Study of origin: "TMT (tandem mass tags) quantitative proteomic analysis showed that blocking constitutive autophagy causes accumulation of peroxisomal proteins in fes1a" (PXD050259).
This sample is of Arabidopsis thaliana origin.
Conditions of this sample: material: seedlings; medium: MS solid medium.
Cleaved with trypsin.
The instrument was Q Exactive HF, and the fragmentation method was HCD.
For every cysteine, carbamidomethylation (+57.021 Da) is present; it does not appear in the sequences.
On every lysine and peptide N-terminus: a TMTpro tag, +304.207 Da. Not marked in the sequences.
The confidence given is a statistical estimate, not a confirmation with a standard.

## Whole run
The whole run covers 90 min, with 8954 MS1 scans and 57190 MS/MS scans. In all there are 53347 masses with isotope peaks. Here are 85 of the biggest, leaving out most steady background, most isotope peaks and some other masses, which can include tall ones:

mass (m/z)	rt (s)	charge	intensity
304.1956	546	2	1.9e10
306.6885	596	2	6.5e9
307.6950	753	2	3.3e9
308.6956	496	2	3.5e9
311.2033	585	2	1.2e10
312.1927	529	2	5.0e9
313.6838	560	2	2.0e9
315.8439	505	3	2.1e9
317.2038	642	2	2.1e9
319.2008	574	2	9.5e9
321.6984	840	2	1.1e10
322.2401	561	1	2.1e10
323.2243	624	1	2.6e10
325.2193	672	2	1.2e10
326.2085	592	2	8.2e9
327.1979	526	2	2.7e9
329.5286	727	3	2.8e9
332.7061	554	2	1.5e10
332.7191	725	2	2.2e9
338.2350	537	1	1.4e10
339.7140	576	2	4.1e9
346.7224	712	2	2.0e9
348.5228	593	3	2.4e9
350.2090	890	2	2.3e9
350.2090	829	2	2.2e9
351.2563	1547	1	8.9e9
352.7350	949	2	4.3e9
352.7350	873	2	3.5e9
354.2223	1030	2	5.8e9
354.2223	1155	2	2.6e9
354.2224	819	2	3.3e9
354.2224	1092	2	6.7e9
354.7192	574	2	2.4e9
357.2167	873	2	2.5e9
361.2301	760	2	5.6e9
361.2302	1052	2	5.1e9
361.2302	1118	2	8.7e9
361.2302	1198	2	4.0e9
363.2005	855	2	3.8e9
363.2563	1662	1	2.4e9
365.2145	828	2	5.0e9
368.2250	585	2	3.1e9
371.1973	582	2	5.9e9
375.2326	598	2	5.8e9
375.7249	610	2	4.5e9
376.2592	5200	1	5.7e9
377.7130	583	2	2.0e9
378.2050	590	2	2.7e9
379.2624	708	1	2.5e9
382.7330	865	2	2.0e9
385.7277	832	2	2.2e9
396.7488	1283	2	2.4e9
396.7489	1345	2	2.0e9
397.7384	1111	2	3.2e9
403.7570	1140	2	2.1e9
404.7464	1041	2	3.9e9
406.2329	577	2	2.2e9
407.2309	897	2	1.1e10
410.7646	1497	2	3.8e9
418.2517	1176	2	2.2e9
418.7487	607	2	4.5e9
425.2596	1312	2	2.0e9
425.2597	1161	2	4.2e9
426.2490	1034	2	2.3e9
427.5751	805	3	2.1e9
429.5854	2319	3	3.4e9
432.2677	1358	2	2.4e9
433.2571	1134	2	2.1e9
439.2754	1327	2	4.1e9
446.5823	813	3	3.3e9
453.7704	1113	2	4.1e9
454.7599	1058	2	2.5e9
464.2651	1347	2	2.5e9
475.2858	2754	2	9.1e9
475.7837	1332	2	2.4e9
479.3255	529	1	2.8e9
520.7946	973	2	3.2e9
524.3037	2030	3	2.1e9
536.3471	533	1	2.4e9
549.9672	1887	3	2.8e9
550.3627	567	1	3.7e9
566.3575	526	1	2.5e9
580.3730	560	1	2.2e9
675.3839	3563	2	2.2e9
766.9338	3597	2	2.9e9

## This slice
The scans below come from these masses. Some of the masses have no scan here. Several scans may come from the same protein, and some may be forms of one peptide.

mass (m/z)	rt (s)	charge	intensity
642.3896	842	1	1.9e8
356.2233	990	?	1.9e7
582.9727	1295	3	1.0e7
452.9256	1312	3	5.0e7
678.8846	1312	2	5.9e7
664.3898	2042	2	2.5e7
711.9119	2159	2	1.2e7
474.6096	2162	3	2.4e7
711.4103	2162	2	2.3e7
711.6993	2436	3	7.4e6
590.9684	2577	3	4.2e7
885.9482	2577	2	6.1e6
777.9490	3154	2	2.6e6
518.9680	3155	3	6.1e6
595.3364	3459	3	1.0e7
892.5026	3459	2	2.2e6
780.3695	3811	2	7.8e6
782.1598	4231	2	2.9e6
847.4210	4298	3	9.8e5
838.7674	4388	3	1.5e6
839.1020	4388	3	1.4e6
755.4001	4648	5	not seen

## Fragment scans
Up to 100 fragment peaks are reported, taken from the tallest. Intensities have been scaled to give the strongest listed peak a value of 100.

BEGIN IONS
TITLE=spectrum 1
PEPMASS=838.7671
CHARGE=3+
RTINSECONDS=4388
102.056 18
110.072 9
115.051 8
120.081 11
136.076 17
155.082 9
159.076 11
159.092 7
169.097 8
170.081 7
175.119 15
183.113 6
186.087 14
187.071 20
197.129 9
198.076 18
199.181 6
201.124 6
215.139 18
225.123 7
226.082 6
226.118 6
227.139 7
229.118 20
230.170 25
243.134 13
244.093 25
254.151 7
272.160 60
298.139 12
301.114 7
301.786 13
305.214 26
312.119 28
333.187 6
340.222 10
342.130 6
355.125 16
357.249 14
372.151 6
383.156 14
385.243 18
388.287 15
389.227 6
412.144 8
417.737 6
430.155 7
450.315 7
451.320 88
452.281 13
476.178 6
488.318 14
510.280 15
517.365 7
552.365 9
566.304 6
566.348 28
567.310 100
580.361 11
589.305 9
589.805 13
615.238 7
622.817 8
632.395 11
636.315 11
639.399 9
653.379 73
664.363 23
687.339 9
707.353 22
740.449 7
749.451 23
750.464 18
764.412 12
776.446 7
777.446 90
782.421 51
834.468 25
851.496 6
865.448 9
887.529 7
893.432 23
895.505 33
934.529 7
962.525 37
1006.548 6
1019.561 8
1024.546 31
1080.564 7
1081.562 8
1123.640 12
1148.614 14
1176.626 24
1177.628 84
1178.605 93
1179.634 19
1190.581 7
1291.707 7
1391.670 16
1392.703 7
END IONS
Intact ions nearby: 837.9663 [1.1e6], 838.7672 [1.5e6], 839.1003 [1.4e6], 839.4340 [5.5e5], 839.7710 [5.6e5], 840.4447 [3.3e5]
Peak labels: 567.310 is b2, 777.446 is b4, 451.320 is y1, 653.379 is y3, 782.421 is y4, 962.525 is b6, 895.505 is y5, 1024.546 is y6, 566.348 is y2, 305.214 is whole tag, 834.468 is b5, 244.093 is int. GEG, 749.451 is a4, 664.363 is b3, 102.056 is immonium E, 1391.670 is b11, 452.281 is b1, 764.412 is y4-18, 120.081 is immonium F, 301.114 is int. GEGG, 934.529 is a6, 226.082 is int. GEG-18, 372.151 is int. GQGE
Peptide candidates:
1. FDPIGQGEGGEVELESDK [very high]

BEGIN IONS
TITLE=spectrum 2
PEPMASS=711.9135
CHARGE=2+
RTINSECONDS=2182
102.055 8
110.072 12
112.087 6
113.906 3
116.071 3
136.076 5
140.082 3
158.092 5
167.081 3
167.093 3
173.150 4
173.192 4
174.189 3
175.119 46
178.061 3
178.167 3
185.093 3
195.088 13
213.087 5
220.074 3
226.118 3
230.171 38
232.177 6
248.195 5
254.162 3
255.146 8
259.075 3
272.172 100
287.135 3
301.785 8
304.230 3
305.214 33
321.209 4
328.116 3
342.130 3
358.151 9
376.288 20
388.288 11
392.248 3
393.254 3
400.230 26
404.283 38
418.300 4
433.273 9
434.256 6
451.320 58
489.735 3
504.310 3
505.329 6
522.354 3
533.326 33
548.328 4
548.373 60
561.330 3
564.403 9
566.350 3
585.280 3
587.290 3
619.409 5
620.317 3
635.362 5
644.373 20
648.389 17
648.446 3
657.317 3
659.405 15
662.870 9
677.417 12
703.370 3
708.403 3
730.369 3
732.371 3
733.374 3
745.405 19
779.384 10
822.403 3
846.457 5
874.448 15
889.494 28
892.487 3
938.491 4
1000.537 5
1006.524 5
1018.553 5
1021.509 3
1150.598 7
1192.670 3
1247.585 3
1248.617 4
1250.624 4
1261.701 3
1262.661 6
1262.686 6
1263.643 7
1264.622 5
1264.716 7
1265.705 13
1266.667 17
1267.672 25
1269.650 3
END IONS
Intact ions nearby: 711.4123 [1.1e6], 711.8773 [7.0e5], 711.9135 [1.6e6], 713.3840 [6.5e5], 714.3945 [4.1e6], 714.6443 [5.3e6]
Peak labels: 548.373 is y2, 451.320 is y1, 404.283 is b1, 305.214 is whole tag, 533.326 is b2, 889.494 is y5, 376.288 is a1, 745.405 is b4, 874.448 is b5, 659.405 is y3-18, 677.417 is y3, 102.055 is immonium E, 505.329 is a2, 846.457 is a5, 1000.537 is y6-18, 342.130 is int. EPD
Peptide candidates:
1. VEPDEPK as its M+1 isotope [high]

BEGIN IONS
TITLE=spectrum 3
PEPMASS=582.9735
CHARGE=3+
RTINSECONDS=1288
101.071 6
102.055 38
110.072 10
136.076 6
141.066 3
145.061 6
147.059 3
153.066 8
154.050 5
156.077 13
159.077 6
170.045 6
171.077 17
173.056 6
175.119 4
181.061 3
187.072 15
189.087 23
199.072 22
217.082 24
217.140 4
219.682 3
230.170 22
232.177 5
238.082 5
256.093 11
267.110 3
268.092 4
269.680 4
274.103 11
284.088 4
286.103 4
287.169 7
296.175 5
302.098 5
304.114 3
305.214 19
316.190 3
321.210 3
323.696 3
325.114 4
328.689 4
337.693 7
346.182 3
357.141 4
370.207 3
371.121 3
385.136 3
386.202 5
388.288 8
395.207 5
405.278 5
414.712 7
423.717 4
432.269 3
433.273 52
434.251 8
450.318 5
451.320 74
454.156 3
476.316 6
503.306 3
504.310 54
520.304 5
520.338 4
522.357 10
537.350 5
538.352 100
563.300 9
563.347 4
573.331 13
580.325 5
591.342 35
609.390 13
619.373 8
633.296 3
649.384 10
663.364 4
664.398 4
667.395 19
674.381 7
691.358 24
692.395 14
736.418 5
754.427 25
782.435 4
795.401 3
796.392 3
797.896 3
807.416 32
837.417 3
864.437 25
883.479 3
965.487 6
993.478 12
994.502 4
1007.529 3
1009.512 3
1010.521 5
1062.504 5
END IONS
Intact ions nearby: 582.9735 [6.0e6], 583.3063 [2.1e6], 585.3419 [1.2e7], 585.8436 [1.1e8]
Peak labels: 538.352 is y2, 451.320 is y1, 504.310 is b2, 433.273 is b1, 102.055 is immonium E, 591.342 is b3, 807.416 is b5, 754.427 is y4, 864.437 is b6, 217.082 is int. TD, 189.087 is int. ST, 199.072 is int. TD-18, 305.214 is whole tag, 667.395 is y3, 171.077 is int. ST-18, 187.072 is int. GE, 692.395 is b4, 573.331 is b3-18, 993.478 is b7, 256.093 is int. TDG-18, 274.103 is int. TDG, 649.384 is y3-18, 674.381 is b4-18, 145.061 is int. DG-28, 173.056 is int. DG, 476.316 is a2, 101.071 is immonium Q, 159.077 is int. AS, 965.487 is a7, 405.278 is a1, 302.098 is int. DGE, 736.418 is y4-18, 1062.504 is b8-18, 269.680 is y2^2, 664.398 is a4, 563.347 is a3, 284.088 is int. DGE-18, 520.338 is y2-18, 286.103 is int. STD-18, 141.066 is int. AS-18, 304.114 is int. STD
Peptide candidates:
1. QASTDGESESK [very high]

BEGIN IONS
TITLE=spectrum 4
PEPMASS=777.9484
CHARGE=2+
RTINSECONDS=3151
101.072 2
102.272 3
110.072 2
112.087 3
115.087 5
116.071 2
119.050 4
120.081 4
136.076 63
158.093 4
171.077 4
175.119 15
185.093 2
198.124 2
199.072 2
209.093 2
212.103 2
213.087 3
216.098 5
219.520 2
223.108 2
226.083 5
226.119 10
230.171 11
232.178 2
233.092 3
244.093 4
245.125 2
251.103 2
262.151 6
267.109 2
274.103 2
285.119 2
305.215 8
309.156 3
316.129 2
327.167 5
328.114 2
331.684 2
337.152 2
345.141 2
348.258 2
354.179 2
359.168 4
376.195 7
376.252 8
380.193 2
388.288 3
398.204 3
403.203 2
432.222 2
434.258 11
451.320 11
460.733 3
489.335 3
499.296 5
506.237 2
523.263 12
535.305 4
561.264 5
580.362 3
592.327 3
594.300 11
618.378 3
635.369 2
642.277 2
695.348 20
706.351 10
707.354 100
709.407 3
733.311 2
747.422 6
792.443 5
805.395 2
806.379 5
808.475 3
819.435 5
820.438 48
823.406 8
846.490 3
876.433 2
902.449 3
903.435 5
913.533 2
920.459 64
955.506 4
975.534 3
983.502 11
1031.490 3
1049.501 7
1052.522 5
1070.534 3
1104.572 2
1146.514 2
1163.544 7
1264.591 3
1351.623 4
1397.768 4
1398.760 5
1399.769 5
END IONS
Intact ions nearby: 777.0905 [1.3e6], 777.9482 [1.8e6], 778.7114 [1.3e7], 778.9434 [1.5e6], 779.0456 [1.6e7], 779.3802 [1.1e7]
Peak labels: 451.320 is y1, 305.215 is whole tag, 376.252 is b1, 747.422 is b4, 846.490 is b5, 709.407 is y3, 618.378 is b3, 580.362 is y2, 489.335 is b2, 975.534 is b6, 808.475 is y4, 1104.572 is b7, 348.258 is a1
Peptide candidates:
1. AIEEVEEK [high]
Likely also present: ETGDIYSTNEPQTAFNSR (3+, m/z 778.71): 175.119 is y1, 262.151 is y2, 376.195 is y3, 523.263 is y4, 535.305 is b2, 592.327 is b3, 594.300 is y5, 695.348 is y6, 707.354 is b4, 820.438 is b5, 823.406 is y7, 920.459 is y8, 983.502 is b6, 1049.501 is y9, 1070.534 is b7, 1163.544 is y10, 1264.591 is y11, 1351.623 is y12

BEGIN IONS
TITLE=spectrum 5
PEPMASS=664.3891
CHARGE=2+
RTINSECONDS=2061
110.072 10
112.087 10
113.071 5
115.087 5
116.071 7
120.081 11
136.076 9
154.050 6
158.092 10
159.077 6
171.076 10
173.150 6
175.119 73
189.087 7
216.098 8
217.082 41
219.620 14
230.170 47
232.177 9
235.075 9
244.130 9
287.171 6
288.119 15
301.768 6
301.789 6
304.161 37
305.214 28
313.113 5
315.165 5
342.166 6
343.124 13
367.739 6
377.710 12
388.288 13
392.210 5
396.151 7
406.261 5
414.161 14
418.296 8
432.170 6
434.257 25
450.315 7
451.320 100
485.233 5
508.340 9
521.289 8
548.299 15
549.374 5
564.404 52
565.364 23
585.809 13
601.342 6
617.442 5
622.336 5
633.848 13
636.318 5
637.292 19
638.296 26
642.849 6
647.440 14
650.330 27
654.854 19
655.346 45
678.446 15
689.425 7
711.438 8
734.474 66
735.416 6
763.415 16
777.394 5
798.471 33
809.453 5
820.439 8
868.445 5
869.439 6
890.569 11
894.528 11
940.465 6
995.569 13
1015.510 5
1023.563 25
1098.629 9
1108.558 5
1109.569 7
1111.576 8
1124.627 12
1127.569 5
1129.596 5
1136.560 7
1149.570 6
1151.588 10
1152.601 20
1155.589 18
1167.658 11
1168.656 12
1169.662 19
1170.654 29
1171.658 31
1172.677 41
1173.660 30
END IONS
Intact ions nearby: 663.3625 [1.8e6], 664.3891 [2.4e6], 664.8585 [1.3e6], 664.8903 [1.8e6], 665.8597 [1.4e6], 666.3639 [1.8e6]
Peak labels: 451.320 is y1, 305.214 is whole tag, 650.330 is b3, 434.257 is b1, 565.364 is y3, 763.415 is b4, 678.446 is y4, 894.528 is y6, 508.340 is y2, 521.289 is b2, 820.439 is b5, 735.416 is a4, 622.336 is a3, 406.261 is a1
Peptide candidates:
1. ESELGGK [low]
2. ESEIGGK [very low]
I/L variants: identical fragment masses.

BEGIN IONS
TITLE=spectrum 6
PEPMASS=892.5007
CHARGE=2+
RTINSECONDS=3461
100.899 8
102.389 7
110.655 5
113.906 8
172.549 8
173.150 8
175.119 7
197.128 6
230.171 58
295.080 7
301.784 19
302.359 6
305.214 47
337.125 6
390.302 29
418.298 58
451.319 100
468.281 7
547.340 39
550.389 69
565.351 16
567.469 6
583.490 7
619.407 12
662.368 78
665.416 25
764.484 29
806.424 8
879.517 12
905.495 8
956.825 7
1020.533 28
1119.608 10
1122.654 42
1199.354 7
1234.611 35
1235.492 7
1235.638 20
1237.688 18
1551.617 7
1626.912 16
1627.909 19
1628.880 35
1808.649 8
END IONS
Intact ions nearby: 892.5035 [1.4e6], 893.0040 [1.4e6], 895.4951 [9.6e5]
Peak labels: 451.319 is y1, 662.368 is b3, 550.389 is y2, 418.298 is b1, 305.214 is whole tag, 547.340 is b2, 1234.611 is b9, 764.484 is y4, 390.302 is a1, 1020.533 is b7, 665.416 is y3, 879.517 is y5, 905.495 is b6, 806.424 is b5
Peptide candidates:
1. IEN[Deamidated]GSVDVDVK [very high]

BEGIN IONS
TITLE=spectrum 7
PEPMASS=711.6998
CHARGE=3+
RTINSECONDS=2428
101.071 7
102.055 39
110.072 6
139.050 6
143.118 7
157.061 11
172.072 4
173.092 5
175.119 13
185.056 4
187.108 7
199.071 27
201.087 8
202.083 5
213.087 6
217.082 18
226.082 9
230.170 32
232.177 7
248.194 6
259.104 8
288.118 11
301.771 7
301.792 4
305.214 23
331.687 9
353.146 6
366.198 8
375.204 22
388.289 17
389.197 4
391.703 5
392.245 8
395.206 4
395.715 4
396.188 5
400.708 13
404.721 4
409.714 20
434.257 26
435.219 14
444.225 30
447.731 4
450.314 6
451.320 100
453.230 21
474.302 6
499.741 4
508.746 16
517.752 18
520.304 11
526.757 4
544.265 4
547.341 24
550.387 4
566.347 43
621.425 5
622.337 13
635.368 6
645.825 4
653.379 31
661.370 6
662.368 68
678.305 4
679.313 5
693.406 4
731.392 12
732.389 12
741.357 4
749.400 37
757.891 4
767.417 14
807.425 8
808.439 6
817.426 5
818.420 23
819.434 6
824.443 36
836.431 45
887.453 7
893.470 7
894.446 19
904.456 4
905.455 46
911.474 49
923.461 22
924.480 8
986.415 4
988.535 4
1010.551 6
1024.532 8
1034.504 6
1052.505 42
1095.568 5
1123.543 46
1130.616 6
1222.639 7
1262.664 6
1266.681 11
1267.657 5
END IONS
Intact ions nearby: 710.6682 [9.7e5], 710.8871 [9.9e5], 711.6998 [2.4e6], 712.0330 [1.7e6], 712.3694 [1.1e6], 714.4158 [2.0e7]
Peak labels: 451.320 is y1, 662.368 is b3, 911.474 is y6, 905.455 is b6-18, 1123.543 is b8, 836.431 is b5, 566.347 is y2, 1052.505 is b7, 102.055 is immonium E, 749.400 is b4, 824.443 is y5, 653.379 is y3, 199.071 is int. SE-18, 434.257 is b1, 547.341 is b2, 305.214 is whole tag, 818.420 is b5-18, 923.461 is b6, 894.446 is y6-17, 217.082 is int. SE, 767.417 is y4, 731.392 is b4-18, 288.118 is int. SEA, 259.104 is int. SGN, 201.087 is int. EA, 893.470 is y6-18, 187.108 is int. VS, 635.368 is y3-18, 1010.551 is y7, 808.439 is a5, 1034.504 is b7-18, 202.083 is int. NS, 173.092 is int. EA-28, 172.072 is int. GN, 447.731 is y6-17^2
Peptide candidates:
1. ELDSSSEAVSGNSDK [very high]

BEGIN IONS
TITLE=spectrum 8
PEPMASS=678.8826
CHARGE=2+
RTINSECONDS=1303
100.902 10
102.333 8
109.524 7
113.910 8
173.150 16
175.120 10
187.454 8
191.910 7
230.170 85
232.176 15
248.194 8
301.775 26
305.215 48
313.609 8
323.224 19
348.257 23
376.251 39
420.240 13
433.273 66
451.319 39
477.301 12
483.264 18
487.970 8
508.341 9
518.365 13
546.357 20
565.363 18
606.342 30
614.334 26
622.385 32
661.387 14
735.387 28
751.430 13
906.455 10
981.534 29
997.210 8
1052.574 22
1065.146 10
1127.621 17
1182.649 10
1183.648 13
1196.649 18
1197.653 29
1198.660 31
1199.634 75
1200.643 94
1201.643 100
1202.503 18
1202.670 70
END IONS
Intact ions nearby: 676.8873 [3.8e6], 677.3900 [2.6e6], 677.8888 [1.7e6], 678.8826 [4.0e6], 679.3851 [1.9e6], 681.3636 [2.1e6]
Peak labels: 305.215 is whole tag, 451.319 is y1, 376.251 is b1, 622.385 is y4, 606.342 is b3, 981.534 is y7, 735.387 is b4, 348.257 is a1, 565.363 is y3, 751.430 is y5, 477.301 is b2, 906.455 is b7, 508.341 is y2
Peptide candidates:
1. ATEEGGGK [very high]

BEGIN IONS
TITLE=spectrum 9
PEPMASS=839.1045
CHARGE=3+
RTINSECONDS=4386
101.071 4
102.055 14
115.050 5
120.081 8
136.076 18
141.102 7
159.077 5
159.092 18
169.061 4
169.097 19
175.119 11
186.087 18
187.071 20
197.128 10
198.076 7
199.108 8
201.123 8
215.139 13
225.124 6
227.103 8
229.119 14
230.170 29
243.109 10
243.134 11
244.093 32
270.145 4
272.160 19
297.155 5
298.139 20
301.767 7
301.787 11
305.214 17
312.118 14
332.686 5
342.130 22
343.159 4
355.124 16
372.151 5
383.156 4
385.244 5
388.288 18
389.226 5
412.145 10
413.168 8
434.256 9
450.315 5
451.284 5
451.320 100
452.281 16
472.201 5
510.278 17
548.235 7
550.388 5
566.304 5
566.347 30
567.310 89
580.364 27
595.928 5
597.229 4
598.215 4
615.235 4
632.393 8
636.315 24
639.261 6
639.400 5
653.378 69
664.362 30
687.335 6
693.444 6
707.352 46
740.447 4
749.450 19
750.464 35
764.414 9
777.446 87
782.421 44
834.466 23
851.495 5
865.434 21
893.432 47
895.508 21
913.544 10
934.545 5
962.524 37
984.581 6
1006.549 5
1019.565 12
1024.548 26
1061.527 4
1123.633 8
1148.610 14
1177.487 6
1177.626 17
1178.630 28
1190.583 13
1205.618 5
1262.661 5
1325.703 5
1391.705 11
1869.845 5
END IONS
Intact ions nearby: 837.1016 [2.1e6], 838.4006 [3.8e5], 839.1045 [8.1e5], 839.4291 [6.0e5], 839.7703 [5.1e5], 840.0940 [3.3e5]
Peak labels: 451.320 is y1, 567.310 is b2, 777.446 is b4, 653.378 is y3, 782.421 is y4, 962.524 is b6, 244.093 is int. GEG, 566.347 is y2, 664.362 is b3, 1024.548 is y6, 834.466 is b5, 895.508 is y5, 187.071 is int. GE, 749.450 is a4, 186.087 is int. GQ, 305.214 is whole tag, 452.281 is b1, 229.119 is int. EV, 102.055 is immonium E, 215.139 is int. EL-28, 243.134 is int. EL, 243.109 is int. GQG, 764.414 is y4-18, 201.123 is int. EV-28, 120.081 is immonium F, 225.124 is int. EL-18, 159.077 is int. GE-28, 1205.618 is b9, 372.151 is int. GQGE, 115.050 is int. GG, 101.071 is immonium Q, 343.159 is int. GGEV, 169.061 is int. GE-18
Peptide candidates:
1. FDPIGQGEGGEVELESDK as its M+1 isotope [very high]

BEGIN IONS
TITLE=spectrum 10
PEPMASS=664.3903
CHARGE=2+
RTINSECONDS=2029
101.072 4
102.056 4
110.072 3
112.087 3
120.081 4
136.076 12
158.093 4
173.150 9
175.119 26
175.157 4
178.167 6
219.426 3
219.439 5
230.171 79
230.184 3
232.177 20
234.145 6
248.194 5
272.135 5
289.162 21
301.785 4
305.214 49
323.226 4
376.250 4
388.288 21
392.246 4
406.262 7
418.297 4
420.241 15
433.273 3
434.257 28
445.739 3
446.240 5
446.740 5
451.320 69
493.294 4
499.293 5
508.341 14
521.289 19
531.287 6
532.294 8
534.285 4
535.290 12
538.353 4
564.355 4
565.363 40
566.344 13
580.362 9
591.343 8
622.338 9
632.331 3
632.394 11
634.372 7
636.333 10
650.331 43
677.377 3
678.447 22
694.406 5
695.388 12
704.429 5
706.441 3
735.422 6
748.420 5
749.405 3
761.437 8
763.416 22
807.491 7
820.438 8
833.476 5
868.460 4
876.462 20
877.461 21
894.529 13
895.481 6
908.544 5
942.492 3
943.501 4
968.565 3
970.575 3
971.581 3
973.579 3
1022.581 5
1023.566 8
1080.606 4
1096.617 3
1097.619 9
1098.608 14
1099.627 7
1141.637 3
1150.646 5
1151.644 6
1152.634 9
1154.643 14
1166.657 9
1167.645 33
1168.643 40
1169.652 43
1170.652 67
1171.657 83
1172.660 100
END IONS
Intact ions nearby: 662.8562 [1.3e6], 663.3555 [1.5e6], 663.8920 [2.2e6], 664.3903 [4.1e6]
Peak labels: 451.320 is y1, 305.214 is whole tag, 650.331 is b3, 565.363 is y3, 434.257 is b1, 763.416 is b4, 678.447 is y4, 877.461 is b6, 521.289 is b2, 508.341 is y2, 894.529 is y6, 622.338 is a3, 820.438 is b5, 406.262 is a1, 807.491 is y5, 735.422 is a4, 493.294 is a2, 102.056 is immonium E
Peptide candidates:
1. ESELGGK [low]
2. ESEIGGK [very low]
I/L variants: identical fragment masses.

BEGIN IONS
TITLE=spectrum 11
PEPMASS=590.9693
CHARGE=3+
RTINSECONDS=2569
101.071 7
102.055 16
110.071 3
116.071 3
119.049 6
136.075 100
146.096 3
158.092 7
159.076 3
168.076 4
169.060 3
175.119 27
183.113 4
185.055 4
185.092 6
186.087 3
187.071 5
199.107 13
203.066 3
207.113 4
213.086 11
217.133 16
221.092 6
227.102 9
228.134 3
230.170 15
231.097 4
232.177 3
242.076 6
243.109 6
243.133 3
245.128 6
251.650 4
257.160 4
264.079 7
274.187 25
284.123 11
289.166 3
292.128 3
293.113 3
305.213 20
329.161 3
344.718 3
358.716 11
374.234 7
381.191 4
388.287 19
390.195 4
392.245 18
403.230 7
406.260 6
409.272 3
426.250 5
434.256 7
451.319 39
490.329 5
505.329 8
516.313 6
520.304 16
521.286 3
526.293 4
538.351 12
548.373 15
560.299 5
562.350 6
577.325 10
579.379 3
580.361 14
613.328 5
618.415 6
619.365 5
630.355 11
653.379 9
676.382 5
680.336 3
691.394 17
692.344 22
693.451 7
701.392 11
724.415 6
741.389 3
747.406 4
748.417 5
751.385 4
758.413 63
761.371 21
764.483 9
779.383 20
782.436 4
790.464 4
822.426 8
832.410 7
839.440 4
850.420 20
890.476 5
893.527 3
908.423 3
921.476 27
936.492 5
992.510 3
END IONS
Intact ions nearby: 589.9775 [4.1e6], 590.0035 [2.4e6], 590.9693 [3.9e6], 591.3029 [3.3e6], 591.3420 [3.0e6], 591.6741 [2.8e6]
Peak labels: 136.075 is immonium Y, 758.413 is y7, 921.476 is y8, 175.119 is y1, 274.187 is y2, 761.371 is b5-18, 305.213 is whole tag, 779.383 is b5, 850.420 is b6, 392.245 is b1, 102.055 is immonium E, 520.304 is b2, 701.392 is y6, 630.355 is y5, 577.325 is b3, 822.426 is a6, 101.071 is immonium Q, 832.410 is b6-18, 158.092 is y1-17, 403.230 is y3, 243.109 is int. GAN, 221.092 is int. YG, 516.313 is y4, 560.299 is b3-17, 613.328 is y5-17, 185.055 is int. DS-18, 751.385 is a5, 257.160 is y2-17, 203.066 is int. DS, 992.510 is y9, 243.133 is int. LE, 741.389 is y7-17, 186.087 is int. QG, 228.134 is int. NL, 159.076 is int. SA, 292.128 is int. AYG
Peptide candidates:
1. SQGDSAYGANLEVR [very high]

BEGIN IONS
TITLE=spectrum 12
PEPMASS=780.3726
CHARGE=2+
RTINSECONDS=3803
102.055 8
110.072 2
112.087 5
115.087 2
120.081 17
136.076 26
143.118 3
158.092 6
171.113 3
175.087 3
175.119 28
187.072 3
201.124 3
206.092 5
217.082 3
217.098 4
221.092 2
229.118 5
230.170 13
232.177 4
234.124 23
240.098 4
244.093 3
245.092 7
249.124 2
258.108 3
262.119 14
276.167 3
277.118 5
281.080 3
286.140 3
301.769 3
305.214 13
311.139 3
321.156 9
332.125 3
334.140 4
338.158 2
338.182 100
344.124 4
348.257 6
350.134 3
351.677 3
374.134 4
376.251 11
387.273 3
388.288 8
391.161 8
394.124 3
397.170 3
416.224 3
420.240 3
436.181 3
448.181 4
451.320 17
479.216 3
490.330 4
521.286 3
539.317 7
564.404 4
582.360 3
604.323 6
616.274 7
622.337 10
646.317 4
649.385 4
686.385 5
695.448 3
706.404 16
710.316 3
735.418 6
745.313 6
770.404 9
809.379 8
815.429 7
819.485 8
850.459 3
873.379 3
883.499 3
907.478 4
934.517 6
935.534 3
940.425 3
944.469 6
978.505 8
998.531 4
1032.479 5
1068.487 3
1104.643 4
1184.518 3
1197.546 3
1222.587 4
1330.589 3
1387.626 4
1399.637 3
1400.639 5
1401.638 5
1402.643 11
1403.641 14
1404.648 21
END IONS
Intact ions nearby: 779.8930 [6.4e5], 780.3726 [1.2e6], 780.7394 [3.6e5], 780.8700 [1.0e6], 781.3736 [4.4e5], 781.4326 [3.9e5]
Peak labels: 338.182 is y2, 175.119 is y1, 136.076 is immonium Y, 120.081 is immonium F, 305.214 is whole tag, 376.251 is b1, 321.156 is y2-17, 102.055 is immonium E, 539.317 is b2, 616.274 is y4, 815.429 is b4, 745.313 is y5, 944.469 is b5, 158.092 is y1-17, 348.257 is a1, 686.385 is b3, 112.087 is immonium R-17, 436.181 is y3-17
Peptide candidates:
1. AYFEEYDYR [very high]

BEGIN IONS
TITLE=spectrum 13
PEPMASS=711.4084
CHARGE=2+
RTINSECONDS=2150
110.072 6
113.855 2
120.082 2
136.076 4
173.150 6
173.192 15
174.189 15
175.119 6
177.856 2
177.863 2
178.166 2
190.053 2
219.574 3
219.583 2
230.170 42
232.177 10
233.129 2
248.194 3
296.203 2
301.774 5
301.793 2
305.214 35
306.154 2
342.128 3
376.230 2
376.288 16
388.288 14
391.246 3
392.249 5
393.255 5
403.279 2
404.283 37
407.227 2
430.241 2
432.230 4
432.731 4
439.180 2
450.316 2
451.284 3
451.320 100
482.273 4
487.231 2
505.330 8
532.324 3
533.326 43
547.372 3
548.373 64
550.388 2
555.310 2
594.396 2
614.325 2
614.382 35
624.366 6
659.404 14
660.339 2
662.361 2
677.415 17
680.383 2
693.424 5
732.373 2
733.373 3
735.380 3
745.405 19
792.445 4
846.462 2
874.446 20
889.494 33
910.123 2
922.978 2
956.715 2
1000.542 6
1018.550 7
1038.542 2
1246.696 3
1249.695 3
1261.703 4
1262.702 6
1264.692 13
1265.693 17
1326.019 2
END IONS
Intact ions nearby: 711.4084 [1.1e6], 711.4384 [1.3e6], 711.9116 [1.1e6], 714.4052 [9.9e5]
Peak labels: 451.320 is y1, 548.373 is y2, 533.326 is b2, 404.283 is b1, 305.214 is whole tag, 889.494 is y5, 874.446 is b5, 745.405 is b4, 677.415 is y3, 376.288 is a1, 659.404 is y3-18, 505.330 is a2, 792.445 is y4, 342.128 is int. EPD, 439.180 is int. PDEP
Peptide candidates:
1. VEPDEPK [very high]

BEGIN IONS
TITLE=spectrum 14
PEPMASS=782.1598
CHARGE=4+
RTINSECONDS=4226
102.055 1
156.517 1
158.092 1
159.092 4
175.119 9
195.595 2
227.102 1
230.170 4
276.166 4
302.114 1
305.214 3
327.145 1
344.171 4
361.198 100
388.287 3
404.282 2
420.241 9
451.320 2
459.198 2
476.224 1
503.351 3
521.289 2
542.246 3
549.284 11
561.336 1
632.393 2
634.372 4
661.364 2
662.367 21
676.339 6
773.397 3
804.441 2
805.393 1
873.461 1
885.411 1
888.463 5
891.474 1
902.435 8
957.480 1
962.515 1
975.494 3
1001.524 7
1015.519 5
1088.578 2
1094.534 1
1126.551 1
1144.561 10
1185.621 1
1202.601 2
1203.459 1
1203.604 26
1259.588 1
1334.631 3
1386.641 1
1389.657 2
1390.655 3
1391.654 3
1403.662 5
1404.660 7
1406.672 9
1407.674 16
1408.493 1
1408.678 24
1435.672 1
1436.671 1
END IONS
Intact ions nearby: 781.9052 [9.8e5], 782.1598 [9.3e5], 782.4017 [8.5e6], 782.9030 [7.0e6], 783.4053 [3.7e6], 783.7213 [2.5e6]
Peak labels: 175.119 is y1, 1001.524 is y9, 305.214 is whole tag, 503.351 is b2, 404.282 is b1, 804.441 is b5, 632.393 is b3, 891.474 is b6, 561.336 is y5, 158.092 is y1-17, 962.515 is b7, 873.461 is b6-18, 102.055 is immonium E
Peptide candidates:
1. VVEGDSAEEDENKLPVEDIVSSR as its M+1 isotope [high]

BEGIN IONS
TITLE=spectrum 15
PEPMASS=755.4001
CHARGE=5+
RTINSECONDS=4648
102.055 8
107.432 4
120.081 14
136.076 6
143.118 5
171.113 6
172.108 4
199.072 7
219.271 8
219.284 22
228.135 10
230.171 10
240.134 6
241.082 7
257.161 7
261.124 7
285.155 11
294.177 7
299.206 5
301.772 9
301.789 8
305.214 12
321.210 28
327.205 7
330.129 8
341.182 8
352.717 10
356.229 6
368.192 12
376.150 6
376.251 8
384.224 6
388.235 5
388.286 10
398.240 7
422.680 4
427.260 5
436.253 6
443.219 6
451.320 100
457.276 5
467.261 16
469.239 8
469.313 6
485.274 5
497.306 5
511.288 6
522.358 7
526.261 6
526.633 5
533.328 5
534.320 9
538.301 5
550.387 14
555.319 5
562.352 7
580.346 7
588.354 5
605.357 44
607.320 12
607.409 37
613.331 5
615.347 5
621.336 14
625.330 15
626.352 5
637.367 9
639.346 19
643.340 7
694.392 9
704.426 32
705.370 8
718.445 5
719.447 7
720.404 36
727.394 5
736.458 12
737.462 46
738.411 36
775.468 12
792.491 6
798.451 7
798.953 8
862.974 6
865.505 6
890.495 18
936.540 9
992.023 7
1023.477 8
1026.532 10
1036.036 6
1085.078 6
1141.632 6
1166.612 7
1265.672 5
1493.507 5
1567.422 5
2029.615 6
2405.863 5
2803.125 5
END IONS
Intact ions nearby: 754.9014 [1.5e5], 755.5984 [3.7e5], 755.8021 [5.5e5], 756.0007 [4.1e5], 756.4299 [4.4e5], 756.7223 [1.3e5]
Peak labels: 451.320 is y1, 605.357 is b4, 607.409 is y3, 704.426 is b5, 890.495 is b7, 550.387 is y2, 305.214 is whole tag, 736.458 is y4, 775.468 is b6, 1026.532 is b15-17^2, 228.135 is int. LGG, 534.320 is b3, 936.540 is y6, 376.251 is b1, 330.129 is int. VDD, 102.055 is immonium E, 327.205 is int. VLGG, 865.505 is y5, 1265.672 is y9, 718.445 is y4-18
Peptide candidates:
1. AASAVADNGTKEEESVLGGIVDDAEEGVK [high]

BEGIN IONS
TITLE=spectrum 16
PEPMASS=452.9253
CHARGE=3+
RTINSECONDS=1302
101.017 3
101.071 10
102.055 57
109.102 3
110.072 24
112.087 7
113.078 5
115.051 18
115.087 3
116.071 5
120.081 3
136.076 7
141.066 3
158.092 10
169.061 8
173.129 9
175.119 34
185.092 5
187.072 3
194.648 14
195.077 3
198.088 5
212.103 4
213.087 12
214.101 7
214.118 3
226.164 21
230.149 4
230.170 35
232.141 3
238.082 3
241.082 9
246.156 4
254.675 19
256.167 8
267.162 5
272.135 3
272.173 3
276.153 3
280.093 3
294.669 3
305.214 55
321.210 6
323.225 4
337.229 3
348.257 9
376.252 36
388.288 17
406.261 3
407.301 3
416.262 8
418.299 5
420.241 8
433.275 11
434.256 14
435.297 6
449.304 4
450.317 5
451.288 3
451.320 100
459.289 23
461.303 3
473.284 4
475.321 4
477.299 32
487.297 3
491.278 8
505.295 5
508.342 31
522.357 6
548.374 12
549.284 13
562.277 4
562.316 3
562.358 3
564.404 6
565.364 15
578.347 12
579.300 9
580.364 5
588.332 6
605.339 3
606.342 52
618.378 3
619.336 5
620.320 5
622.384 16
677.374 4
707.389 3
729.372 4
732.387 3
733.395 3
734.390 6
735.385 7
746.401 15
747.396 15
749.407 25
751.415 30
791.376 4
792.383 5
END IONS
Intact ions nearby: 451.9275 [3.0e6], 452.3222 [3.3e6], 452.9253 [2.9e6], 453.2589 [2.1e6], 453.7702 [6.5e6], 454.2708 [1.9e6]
The same neutral mass as scan 8, in a different charge state and at about the same time. Shared peaks include scan 8's b1, b2, b3, b4, y1, y2, y3 and y4.
Peak labels: 451.320 is y1, 102.055 is immonium E, 305.214 is whole tag, 606.342 is b3, 376.252 is b1, 477.299 is b2, 508.342 is y2, 459.289 is b2-18, 226.164 is y1^2, 254.675 is y2^2, 622.384 is y4, 565.364 is y3, 578.347 is a3, 348.257 is a1, 735.385 is b4, 588.332 is b3-18, 449.304 is a2, 707.389 is a4
Peptide candidates:
1. ATEEGGGK [very high]

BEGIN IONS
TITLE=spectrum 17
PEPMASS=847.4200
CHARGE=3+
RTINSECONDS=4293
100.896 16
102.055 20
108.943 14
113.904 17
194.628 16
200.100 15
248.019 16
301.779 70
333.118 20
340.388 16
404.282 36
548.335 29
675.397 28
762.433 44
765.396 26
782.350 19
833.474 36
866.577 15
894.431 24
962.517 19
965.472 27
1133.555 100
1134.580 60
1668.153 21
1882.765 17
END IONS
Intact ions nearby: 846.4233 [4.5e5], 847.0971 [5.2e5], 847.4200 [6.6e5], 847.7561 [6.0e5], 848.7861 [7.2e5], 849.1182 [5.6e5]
Peak labels: 1133.555 is y10, 762.433 is b5, 833.474 is b6, 404.282 is b1, 548.335 is b3, 965.472 is y8, 765.396 is y6, 894.431 is y7, 102.055 is immonium E, 962.517 is b7
Peptide candidates:
1. VGSVDAEEDSIPAAESQFEVR as its M+1 isotope [high]

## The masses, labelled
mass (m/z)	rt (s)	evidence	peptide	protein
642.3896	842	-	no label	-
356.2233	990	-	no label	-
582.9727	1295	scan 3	QASTDGESESK	TOC159
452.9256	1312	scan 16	ATEEGGGK	TOC159
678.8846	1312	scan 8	ATEEGGGK	TOC159
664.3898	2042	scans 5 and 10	ESELGGK (I or L uncertain)	TOC159 (or a close relative)
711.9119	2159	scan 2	VEPDEPK as its M+1 isotope	TOC159
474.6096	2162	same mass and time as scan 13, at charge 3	VEPDEPK	TOC159
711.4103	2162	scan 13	VEPDEPK	TOC159
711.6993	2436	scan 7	ELDSSSEAVSGNSDK	TOC159
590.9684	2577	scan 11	SQGDSAYGANLEVR	TOC159
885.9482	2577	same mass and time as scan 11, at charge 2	SQGDSAYGANLEVR	TOC159
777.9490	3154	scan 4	AIEEVEEK	TOC159
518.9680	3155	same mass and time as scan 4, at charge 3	AIEEVEEK	TOC159
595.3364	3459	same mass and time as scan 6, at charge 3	IEN[Deamidated]GSVDVDVK	TOC159
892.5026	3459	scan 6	IEN[Deamidated]GSVDVDVK	TOC159
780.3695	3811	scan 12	AYFEEYDYR	TOC159
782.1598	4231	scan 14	VVEGDSAEEDENKLPVEDIVSSR as its M+1 isotope	TOC159
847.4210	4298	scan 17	VGSVDAEEDSIPAAESQFEVR as its M+1 isotope	TOC159
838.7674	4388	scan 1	FDPIGQGEGGEVELESDK	TOC159
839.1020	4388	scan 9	FDPIGQGEGGEVELESDK as its M+1 isotope	TOC159
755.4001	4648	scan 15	AASAVADNGTKEEESVLGGIVDDAEEGVK	TOC159

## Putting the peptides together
- Scans 1, 2, 3, 4, 5, 6, 7, 8, 9, 10, 11, 12, 13, 14, 15, 16 and 17: 13 peptides of Translocase of chloroplast 159, chloroplastic (TOC159, O81283). These scans cover residues 50-64, 158-179, 197-203, 291-298, 354-382, 433-458, 540-546, 562-582, 584-606, 1169-1177 and 1392-1405 of its 1503 residues. 1 of the peptides could also come from a close relative.